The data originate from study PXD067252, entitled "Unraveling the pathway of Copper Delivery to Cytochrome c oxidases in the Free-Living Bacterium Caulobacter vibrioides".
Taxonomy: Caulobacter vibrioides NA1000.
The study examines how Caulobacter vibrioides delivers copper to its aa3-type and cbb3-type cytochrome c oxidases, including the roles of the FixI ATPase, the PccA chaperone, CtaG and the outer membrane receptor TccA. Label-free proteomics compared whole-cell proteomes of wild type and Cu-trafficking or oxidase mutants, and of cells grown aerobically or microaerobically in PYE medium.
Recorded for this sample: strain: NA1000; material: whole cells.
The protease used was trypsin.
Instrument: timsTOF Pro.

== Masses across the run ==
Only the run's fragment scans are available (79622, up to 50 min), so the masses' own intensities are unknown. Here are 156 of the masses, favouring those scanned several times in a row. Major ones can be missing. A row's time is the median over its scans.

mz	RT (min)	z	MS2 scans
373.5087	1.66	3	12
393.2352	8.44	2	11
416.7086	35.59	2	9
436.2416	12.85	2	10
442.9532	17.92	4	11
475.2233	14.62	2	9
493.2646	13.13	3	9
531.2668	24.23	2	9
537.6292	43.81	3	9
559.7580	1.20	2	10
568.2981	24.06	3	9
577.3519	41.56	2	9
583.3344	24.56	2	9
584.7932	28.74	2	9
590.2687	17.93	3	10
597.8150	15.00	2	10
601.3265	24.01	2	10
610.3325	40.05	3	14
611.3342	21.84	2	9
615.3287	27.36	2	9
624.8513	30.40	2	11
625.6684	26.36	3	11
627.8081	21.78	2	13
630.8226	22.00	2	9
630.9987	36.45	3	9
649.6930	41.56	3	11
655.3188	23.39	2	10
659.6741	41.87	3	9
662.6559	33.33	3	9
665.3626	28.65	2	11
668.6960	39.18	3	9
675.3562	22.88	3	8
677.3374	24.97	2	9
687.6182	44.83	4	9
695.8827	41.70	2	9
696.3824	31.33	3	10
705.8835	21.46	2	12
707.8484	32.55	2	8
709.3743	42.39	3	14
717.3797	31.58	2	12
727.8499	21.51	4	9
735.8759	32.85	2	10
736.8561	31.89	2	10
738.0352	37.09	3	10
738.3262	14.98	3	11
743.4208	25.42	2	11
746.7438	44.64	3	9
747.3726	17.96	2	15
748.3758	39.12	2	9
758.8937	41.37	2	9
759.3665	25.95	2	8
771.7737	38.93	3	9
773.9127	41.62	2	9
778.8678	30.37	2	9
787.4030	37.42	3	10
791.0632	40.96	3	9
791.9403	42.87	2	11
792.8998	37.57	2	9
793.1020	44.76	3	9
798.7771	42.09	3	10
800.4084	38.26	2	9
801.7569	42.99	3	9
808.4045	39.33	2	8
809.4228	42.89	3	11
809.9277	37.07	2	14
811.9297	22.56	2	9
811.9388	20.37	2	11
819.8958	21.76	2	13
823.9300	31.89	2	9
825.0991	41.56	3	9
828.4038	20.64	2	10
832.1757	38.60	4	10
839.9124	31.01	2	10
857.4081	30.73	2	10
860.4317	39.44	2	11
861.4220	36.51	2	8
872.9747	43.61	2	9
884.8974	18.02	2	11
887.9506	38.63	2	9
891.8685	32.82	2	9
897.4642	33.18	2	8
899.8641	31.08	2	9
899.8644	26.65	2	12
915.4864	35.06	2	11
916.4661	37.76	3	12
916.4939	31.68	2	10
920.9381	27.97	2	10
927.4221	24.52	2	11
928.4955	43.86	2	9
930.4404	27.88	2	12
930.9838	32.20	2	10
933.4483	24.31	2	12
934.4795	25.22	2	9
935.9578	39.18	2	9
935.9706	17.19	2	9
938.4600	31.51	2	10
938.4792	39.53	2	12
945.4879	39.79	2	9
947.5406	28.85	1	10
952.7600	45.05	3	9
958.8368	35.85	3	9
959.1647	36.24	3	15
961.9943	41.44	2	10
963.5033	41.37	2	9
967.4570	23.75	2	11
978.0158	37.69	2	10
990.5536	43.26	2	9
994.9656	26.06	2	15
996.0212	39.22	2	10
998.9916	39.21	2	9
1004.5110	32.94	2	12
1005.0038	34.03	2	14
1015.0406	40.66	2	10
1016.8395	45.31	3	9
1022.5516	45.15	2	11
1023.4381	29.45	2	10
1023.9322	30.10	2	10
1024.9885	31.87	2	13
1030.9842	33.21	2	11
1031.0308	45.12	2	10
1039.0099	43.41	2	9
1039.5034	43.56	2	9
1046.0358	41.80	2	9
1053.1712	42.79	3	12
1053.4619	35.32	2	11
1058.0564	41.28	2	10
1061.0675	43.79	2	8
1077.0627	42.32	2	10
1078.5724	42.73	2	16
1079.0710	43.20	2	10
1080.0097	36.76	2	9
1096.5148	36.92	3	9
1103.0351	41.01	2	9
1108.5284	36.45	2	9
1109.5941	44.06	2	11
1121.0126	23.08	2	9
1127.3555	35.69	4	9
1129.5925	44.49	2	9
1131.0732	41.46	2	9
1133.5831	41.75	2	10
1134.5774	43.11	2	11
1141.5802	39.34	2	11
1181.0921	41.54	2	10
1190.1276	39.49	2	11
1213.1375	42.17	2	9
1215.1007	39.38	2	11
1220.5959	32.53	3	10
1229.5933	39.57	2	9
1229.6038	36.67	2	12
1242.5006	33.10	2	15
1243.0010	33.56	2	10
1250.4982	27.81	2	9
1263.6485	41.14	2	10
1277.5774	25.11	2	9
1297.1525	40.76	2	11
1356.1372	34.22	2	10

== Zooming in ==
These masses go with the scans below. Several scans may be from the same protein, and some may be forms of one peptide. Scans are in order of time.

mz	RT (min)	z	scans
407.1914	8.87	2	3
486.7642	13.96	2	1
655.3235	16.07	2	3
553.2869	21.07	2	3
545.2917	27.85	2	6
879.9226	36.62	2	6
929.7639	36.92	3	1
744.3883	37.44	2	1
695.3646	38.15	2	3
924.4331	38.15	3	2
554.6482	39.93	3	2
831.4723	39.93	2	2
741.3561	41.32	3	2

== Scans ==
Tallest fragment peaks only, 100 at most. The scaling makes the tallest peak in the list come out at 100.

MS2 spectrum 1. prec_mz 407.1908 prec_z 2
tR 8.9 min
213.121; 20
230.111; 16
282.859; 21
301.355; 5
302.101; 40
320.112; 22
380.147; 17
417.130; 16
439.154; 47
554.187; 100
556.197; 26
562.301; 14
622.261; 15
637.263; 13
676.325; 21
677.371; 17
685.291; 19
Call: HDGEDLK, probability 0.85
Ion assignments: y6 (676.325); b4 (439.154); b5 (554.187); int. DGE (302.101)

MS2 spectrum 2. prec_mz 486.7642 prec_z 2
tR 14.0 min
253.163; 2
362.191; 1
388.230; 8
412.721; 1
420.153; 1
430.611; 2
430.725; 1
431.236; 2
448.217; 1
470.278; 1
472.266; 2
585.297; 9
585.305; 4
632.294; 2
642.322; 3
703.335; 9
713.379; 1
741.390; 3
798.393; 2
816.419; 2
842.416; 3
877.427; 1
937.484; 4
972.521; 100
Call: LRAEDGVGR, probability 0.99
Ion assignments: y4 (388.230); y6 (632.294); y7 (703.335); b4 (470.278); b5 (585.297); b6 (642.322); b7 (741.390); y8-NH3 (842.416); b2-NH3 (253.163); b7-H2O^2 (362.191); precursor (972.521)

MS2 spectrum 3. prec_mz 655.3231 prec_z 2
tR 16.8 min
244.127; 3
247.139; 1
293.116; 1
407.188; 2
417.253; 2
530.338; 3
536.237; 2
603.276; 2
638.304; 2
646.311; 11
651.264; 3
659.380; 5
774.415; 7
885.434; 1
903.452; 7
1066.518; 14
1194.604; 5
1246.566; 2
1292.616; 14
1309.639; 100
Call: unassigned

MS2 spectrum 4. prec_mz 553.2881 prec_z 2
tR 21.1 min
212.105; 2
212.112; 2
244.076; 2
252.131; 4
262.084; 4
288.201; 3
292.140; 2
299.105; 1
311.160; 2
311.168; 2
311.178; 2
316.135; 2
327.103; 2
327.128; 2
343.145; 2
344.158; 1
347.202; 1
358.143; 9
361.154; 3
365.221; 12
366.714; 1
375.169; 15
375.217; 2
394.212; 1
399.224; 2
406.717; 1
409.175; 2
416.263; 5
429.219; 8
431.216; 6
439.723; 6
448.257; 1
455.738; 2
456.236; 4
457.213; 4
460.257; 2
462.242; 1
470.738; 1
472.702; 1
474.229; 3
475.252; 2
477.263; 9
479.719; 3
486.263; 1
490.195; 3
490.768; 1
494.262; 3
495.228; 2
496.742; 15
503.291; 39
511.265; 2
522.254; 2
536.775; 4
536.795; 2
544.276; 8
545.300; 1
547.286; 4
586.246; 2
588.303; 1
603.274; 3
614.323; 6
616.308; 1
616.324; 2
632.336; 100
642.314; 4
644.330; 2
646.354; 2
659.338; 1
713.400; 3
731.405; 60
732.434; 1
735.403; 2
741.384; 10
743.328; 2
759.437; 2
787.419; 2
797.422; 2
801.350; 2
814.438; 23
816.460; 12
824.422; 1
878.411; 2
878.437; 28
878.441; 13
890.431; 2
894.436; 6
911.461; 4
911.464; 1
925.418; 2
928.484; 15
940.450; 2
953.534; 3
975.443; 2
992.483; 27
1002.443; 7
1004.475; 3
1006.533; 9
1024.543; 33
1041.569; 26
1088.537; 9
Call: LNM(ox)VESQIR, probability 0.99
Ion assignments: y2 (288.201); y3 (416.263); y4 (503.291); y5 (632.336); y6 (731.405); y7 (878.441); y7^2 (439.723); y8 (992.483); y8^2 (496.742); b3 (375.169); b4 (474.229); b5 (603.274); y4-NH3 (486.263); y5-H2O (614.323); y6-H2O (713.400); y7-CH4SO (814.438); y7-NH3^2 (431.216); y8-CH4SO (928.484); y8-NH3 (975.443); b3-CH4SO (311.168); b3-NH3 (358.143); b4-H2O (456.236); b4-NH3 (457.213); b5-NH3 (586.246); b7-NH3 (801.350); precursor-H2O^2 (544.276); int. NM(ox) (262.084); int. NM(ox)V (361.154); int. NM(ox)VE (490.195)

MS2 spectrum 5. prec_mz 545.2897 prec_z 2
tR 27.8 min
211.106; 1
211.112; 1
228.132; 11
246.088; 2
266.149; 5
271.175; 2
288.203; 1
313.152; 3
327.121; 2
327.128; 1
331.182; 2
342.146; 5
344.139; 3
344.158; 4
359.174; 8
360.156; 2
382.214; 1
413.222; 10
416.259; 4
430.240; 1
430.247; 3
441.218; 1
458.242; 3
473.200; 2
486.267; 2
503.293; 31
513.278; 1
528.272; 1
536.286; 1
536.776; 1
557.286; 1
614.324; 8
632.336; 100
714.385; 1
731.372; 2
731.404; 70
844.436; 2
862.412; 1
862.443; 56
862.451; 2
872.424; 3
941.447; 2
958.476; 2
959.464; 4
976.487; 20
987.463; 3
Compared with scan 4, this peptide measures about 16.00 Da lighter. Shared peaks include scan 4's y2, y3, y4, y5 and y6. Moved by the same mass: that scan's b3 to 359.174, b4 to 458.242, y7 to 862.443, y8 to 976.487.
Call: LNMVESQIR, probability 0.99
Ion assignments: y2 (288.203); y3 (416.259); y4 (503.293); y5 (632.336); y6 (731.404); y7 (862.443); y8 (976.487); b2 (228.132); b3 (359.174); b4 (458.242); y2-NH3 (271.175); y4-NH3 (486.267); y5-H2O (614.324); y7-H2O (844.436); y8-H2O (958.476); y8-NH3 (959.464); b2-NH3 (211.106); b3-NH3 (342.146); b4-NH3 (441.218); a3 (331.182); a4 (430.247); precursor-H2O^2 (536.286); precursor-NH3^2 (536.776); int. NM (246.088); int. MVE (360.156)

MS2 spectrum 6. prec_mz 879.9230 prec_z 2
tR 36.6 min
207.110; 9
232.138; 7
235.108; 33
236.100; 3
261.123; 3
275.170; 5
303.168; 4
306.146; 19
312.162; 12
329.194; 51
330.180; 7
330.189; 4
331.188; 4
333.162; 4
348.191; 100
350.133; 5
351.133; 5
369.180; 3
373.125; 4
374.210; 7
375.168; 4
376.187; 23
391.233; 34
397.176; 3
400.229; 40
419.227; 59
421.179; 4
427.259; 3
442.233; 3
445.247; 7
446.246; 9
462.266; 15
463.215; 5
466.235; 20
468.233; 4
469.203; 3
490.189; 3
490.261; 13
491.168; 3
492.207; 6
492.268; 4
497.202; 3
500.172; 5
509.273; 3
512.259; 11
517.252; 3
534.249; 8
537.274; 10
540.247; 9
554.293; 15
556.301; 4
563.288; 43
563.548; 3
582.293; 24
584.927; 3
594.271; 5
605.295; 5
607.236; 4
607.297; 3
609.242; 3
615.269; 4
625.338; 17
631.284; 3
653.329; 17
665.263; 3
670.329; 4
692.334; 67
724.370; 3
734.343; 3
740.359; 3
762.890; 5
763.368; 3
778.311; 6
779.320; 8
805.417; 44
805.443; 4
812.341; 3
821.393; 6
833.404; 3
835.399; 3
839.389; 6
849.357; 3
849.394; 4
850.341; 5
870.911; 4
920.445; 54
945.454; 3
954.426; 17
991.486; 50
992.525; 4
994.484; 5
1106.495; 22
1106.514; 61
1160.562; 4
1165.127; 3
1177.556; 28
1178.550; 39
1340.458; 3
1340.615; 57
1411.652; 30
Call: AYLAYADADIEYAPGR, probability 0.99
Ion assignments: y2 (232.138); y3 (329.194); y4 (400.229); y5 (563.288); y6 (692.334); y7 (805.417); y8 (920.445); y9 (991.486); y10 (1106.514); y11 (1177.556); y12 (1340.615); y13 (1411.652); b2 (235.108); b3 (348.191); b4 (419.227); b5 (582.293); b6 (653.329); b8 (839.389); b9 (954.426); y3-NH3 (312.162); y15-H2O^2 (835.399); b3-H2O (330.180); b8-H2O (821.393); b11-H2O (1178.550); a2 (207.110); a4 (391.233); a5 (554.293); a6 (625.338); precursor-H2O^2 (870.911); int. AYA (306.146); int. YAD (350.133)

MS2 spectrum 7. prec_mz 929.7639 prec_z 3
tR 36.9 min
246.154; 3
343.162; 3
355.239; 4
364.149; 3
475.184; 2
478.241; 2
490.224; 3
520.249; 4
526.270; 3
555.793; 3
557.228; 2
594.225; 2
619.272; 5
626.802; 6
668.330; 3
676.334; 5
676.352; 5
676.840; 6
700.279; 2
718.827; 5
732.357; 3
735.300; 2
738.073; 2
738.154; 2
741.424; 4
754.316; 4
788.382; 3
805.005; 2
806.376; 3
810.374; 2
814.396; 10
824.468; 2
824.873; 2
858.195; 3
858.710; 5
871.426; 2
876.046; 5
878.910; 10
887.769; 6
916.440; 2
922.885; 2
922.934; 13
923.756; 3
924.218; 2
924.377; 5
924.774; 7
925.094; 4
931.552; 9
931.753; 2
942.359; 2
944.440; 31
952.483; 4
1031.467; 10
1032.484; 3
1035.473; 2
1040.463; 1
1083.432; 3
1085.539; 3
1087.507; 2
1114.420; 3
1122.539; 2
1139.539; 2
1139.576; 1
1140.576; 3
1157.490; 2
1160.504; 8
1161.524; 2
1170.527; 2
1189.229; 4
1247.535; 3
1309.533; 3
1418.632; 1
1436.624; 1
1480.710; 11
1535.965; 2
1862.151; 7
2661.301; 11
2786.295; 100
Call: VPVM(ox)VGHSESVNVEFESPLDEDEAR, probability 0.90
Ion assignments: y2 (246.154); y4 (490.224); y5 (619.272); y8 (944.440); y9 (1031.467); y10 (1160.504); y12 (1436.624); b10^2 (520.249); b12^2 (626.802); b13^2 (676.334); b14 (1480.710); b15^2 (814.396); b16^2 (878.910); y12-H2O (1418.632); b14-NH3^2 (732.357); precursor-H2O^3 (923.756); int. NVE (343.162); int. FES (364.149); b13^2 13C (676.840)

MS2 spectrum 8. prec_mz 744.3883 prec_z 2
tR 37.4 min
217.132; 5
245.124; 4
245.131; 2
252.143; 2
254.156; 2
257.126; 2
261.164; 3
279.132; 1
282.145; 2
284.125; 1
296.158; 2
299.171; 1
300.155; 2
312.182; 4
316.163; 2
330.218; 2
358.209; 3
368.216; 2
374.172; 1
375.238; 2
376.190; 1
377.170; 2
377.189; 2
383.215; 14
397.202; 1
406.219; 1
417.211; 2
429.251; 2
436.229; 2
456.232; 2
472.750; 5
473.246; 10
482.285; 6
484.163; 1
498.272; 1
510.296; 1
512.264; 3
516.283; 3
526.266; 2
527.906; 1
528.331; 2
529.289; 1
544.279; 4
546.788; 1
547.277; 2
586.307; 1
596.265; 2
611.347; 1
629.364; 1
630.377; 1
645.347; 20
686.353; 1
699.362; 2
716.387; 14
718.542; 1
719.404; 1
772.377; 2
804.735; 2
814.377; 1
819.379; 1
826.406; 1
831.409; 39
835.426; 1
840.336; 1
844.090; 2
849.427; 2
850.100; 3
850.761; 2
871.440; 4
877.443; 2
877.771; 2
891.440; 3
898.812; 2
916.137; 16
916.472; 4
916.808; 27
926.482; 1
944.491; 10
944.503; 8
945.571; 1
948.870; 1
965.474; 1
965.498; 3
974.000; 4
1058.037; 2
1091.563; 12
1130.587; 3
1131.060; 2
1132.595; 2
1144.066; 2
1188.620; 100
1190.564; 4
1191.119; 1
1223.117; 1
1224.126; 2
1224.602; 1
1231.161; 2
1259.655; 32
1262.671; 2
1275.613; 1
Call: EVAPFIDAYVAHR, probability 0.99
Ion assignments: y2 (312.182); y3 (383.215); y4 (482.285); y5 (645.347); y6 (716.387); y7 (831.409); y8 (944.491); y8^2 (472.750); y9 (1091.563); y10 (1188.620); y11 (1259.655); b3 (300.155); b4 (397.202); b5 (544.279); b7 (772.377); y6-NH3 (699.362); y7-NH3 (814.377); y8-H2O (926.482); y10-NH3^2 (586.307); b3-H2O (282.145); b5-H2O (526.266); a5 (516.283); int. APF (316.163); int. FID (376.190); int. APFI (429.251)

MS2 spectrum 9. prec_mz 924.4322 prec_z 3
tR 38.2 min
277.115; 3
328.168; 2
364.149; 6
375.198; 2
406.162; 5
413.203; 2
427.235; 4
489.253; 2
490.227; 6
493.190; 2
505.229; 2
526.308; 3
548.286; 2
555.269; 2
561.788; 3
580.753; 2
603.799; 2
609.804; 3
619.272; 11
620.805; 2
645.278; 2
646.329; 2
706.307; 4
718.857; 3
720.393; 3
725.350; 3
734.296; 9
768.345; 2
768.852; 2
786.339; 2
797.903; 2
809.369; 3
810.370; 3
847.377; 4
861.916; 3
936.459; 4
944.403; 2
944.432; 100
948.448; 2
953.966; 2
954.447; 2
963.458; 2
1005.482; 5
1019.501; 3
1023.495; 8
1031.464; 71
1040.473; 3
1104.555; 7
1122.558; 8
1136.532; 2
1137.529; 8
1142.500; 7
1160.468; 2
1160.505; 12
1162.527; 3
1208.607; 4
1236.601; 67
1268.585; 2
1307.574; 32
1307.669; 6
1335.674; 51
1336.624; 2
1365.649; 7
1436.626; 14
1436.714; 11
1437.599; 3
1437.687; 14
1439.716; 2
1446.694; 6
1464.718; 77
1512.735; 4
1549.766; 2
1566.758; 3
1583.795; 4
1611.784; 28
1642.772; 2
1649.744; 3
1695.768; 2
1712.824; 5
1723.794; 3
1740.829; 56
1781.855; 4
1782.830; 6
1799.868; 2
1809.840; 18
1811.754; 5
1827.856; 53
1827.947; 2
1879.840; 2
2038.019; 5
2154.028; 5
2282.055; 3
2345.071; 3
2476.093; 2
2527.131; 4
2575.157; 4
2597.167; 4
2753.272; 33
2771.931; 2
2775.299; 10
Against scan 7, the neutral mass is about 16.00 Da lighter. The peaks in common include scan 7's y4, y5, y8, y9, y10 and y12. Shifted by that mass: that scan's b14 to 1464.718.
Call: VPVMVGHSESVNVEFESPLDEDEAR, probability 0.99
Ion assignments: y3 (375.198); y4 (490.227); y5 (619.272); y6 (734.296); y7 (847.377); y8 (944.432); y9 (1031.464); y10 (1160.505); y10^2 (580.753); y11 (1307.574); y12 (1436.626); y13^2 (768.345); y14 (1649.744); y21 (2345.071); y22 (2476.093); y23 (2575.157); y24^2 (1336.624); b4 (427.235); b5 (526.308); b7 (720.393); b9 (936.459); b10 (1023.495); b11 (1122.558); b11^2 (561.788); b12 (1236.601); b13 (1335.674); b14 (1464.718); b15 (1611.784); b16 (1740.829); b17 (1827.856); b19 (2038.019); b19^2 (1019.501); b21 (2282.055); b24 (2597.167); y10-H2O (1142.500); y11-H2O^2 (645.278); b10-H2O (1005.482); b11-H2O (1104.555); b12-H2O^2 (609.804); b14-H2O (1446.694); b16-NH3 (1723.794); b16-H2O^2 (861.916); b17-H2O (1809.840); b18-H2O^2 (953.966); b18-NH3^2 (954.447); a12 (1208.607); a14 (1436.714); a15 (1583.795); a16 (1712.824); a17 (1799.868); int. PVM (328.168); int. FES (364.149); int. EFE (406.162); int. SPLD (413.203); int. EFES (493.190); int. VEFE (505.229); y13^2 13C (768.852)

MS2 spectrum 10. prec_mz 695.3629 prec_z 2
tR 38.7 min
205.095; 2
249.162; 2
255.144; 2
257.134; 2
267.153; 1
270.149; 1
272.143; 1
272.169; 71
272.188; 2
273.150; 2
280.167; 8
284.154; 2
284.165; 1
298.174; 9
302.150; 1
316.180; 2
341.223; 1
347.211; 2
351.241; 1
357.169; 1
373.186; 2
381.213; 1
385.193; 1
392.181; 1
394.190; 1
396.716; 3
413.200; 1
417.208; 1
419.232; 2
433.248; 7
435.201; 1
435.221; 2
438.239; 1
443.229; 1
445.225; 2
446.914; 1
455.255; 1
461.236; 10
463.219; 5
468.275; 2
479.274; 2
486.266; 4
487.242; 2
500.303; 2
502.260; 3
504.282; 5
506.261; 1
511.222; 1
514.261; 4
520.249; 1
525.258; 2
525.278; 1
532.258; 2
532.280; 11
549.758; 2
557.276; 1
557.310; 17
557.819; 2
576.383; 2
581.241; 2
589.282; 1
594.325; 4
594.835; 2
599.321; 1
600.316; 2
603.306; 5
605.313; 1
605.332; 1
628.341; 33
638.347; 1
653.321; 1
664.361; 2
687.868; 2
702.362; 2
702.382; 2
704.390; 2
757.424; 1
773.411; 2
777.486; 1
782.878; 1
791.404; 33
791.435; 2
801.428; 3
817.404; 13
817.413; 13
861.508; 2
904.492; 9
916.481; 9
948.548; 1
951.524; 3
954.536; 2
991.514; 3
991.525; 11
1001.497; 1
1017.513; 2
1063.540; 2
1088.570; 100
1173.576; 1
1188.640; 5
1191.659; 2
Call: AMVPSLYAAVDPR, probability 0.99
Ion assignments: y2 (272.169); y4 (486.266); y5 (557.310); y6 (628.341); y7 (791.404); y8 (904.492); y9 (991.525); y10 (1088.570); y11^2 (594.325); b3 (302.150); b6 (599.321); y2-NH3 (255.144); int. PSL-H2O (280.167); int. PSL (298.174); int. SLYA (435.221); int. PSLY (461.236); int. PSLYA (532.280)

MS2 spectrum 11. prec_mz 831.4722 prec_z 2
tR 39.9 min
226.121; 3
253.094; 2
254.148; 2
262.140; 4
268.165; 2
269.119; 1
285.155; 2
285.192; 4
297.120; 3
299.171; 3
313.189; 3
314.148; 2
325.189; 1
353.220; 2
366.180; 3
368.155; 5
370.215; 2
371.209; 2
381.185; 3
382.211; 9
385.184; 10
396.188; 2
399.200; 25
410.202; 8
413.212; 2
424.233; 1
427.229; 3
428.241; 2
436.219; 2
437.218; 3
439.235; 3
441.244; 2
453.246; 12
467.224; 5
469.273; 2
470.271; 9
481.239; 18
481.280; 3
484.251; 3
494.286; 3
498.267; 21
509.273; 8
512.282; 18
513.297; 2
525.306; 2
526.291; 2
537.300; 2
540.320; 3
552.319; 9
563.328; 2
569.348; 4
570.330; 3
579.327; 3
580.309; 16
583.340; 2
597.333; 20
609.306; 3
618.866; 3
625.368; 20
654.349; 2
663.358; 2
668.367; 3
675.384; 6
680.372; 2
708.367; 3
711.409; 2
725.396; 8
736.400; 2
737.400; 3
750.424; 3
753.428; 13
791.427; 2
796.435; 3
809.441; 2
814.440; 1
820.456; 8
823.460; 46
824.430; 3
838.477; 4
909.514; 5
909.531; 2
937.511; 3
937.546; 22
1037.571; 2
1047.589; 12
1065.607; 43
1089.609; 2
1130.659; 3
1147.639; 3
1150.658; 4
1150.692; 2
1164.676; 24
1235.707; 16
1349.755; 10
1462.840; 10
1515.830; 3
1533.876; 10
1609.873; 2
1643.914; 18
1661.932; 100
Call: GAALNAVQIAQLLHDK, probability 0.99
Ion assignments: y2 (262.140); y3 (399.200); y4 (512.282); y5 (625.368); y6 (753.428); y8 (937.546); y8^2 (469.273); y9 (1065.607); y10 (1164.676); y11 (1235.707); y12 (1349.755); y12^2 (675.384); y13 (1462.840); y14 (1533.876); b4 (313.189); b5 (427.229); b6 (498.267); b7 (597.333); b8 (725.396); b9 (838.477); b10 (909.514); b11 (1037.571); b12 (1150.658); b15 (1515.830); y3-H2O (381.185); y6-NH3 (736.400); y9-H2O (1047.589); y10-NH3 (1147.639); b5-NH3 (410.202); b6-NH3 (481.239); b7-H2O (579.327); b7-NH3 (580.309); b8-NH3 (708.367); a4 (285.192); a6 (470.271); precursor (1661.932); int. HD (253.094); int. NAV (285.155); int. ALN (299.171); int. LHD (366.180); int. NAVQ (413.212); int. QIAQ (441.244)

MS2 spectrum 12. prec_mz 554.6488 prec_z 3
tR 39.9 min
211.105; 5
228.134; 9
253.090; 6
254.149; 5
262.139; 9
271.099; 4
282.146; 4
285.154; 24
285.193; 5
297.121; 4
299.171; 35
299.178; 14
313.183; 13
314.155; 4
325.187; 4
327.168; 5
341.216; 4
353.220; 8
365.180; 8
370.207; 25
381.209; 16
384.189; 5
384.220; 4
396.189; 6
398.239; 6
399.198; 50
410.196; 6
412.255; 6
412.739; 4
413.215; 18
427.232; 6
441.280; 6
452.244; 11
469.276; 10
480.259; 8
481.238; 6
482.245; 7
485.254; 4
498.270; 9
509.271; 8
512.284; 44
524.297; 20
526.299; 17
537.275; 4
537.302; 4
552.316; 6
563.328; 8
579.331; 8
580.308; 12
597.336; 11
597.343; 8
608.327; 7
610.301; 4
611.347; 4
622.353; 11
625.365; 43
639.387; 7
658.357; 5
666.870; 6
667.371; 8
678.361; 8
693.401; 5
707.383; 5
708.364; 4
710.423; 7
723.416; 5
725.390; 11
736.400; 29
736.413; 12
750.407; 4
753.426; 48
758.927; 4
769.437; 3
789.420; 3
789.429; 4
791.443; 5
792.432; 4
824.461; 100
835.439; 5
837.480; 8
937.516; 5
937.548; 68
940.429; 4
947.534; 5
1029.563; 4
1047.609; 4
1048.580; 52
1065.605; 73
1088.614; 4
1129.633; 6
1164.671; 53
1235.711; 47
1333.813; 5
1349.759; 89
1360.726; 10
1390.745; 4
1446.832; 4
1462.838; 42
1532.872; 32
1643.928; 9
The same neutral mass as scan 11, in a different charge state and at about the same time. Recurring here: scan 11's y6, y8, y8^2, y9, y10, y11, y12 and y13.
Call: GAALNAVQIAQLLHDK, probability 0.99
Ion assignments: y2 (262.139); y3 (399.198); y4 (512.284); y5 (625.365); y6 (753.426); y7 (824.461); y7^2 (412.739); y8 (937.548); y8^2 (469.276); y9 (1065.605); y10 (1164.671); y11 (1235.711); y12 (1349.759); y13 (1462.838); b4 (313.183); b5 (427.232); b6 (498.270); b7 (597.336); b8 (725.390); y6-NH3 (736.400); y9-H2O (1047.609); y9-NH3 (1048.580); y9-H2O^2 (524.297); y12-NH3^2 (666.870); y13-NH3^2 (723.416); y14-NH3^2 (758.927); b6-H2O (480.259); b6-NH3 (481.238); b7-H2O (579.331); b7-NH3 (580.308); b8-H2O (707.383); b8-NH3 (708.364); a4 (285.193); int. LN (228.134); int. NAV (285.154); int. ALN (299.171); int. VQI (341.216); int. AALN (370.207); int. LNAV (398.239); int. AVQI (412.255); int. NAVQ (413.215); y12-NH3^2 13C (667.371)

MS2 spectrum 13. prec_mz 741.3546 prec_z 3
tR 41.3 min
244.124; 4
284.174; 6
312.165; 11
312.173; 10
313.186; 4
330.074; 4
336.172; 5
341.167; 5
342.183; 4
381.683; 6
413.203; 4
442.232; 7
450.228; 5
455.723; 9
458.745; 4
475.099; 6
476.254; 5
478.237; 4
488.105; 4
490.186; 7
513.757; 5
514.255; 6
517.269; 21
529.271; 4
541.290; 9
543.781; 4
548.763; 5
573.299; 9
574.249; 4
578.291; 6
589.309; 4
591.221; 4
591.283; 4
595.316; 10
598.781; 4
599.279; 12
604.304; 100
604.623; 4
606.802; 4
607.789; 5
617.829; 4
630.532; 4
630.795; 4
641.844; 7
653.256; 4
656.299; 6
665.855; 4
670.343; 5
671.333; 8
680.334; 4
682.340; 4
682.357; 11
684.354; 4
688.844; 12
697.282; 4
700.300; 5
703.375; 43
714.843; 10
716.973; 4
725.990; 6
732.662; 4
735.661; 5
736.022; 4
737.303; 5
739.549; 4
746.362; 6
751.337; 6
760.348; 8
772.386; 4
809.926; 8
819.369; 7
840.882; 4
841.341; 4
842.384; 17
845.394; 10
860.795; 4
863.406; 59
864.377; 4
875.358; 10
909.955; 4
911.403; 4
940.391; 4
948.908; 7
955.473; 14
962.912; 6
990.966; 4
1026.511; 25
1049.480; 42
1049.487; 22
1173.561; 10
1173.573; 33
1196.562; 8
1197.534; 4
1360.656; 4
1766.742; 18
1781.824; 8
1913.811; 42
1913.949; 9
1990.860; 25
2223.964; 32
Call: KDPTVEN(deam)GLAFWC(cam)VSDNLR, probability 0.95
Ion assignments: y4 (517.269); y5 (604.304); y6 (703.375); y7 (863.406); y8 (1049.480); y9 (1196.562); y9^2 (598.781); b4 (442.232); b5 (541.290); b6 (670.343); b8 (842.384); b9 (955.473); b9^2 (478.237); b10 (1026.511); b10^2 (513.757); b11 (1173.573); b12^2 (680.334); b13^2 (760.348); y7-H2O (845.394); y11-NH3^2 (682.340); b11-H2O^2 (578.291); b12-H2O^2 (671.333); b13-H2O^2 (751.337); a3 (313.186); int. DPTV (413.203); b10^2 13C (514.255)

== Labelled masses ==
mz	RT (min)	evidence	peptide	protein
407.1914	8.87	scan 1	HDGEDLK	Protein-L-isoaspartate O-methyltransferase (A0A0H3C774)
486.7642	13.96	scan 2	LRAEDGVGR	Protein-L-isoaspartate O-methyltransferase (A0A0H3C774)
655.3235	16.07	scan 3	unassigned	-
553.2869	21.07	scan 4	LNM(ox)VESQIR	Protein-L-isoaspartate O-methyltransferase (A0A0H3C774)
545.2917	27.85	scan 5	LNMVESQIR	Protein-L-isoaspartate O-methyltransferase (A0A0H3C774)
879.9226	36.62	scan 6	AYLAYADADIEYAPGR	Protein-L-isoaspartate O-methyltransferase (A0A0H3C774)
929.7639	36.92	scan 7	VPVM(ox)VGHSESVNVEFESPLDEDEAR	asd
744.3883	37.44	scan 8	EVAPFIDAYVAHR	Hydroxyacylglutathione hydrolase (A0A0H3C530)
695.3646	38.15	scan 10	AMVPSLYAAVDPR	Hydroxyacylglutathione hydrolase (A0A0H3C530)
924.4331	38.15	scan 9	VPVMVGHSESVNVEFESPLDEDEAR	asd
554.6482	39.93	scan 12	GAALNAVQIAQLLHDK	asd
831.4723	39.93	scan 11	GAALNAVQIAQLLHDK	asd
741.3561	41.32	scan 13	KDPTVEN(deam)GLAFWC(cam)VSDNLR	asd

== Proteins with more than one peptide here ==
- Scans 1, 2, 4, 5 and 6: 4 peptides of Protein-L-isoaspartate O-methyltransferase (CCNA_01378, A0A0H3C774). These scans cover residues 10-18, 45-60, 105-111 and 160-168 of its 190 residues.
- Scans 7, 9, 11, 12 and 13: 3 peptides of Aspartate-semialdehyde dehydrogenase (asd, A0A0H3C356). These scans cover residues 235-259, 298-316 and 318-333 of its 342 residues.
- Scans 8 and 10: 2 peptides of Hydroxyacylglutathione hydrolase (CCNA_00971, A0A0H3C530). These scans cover residues 216-228 and 248-260 of its 297 residues.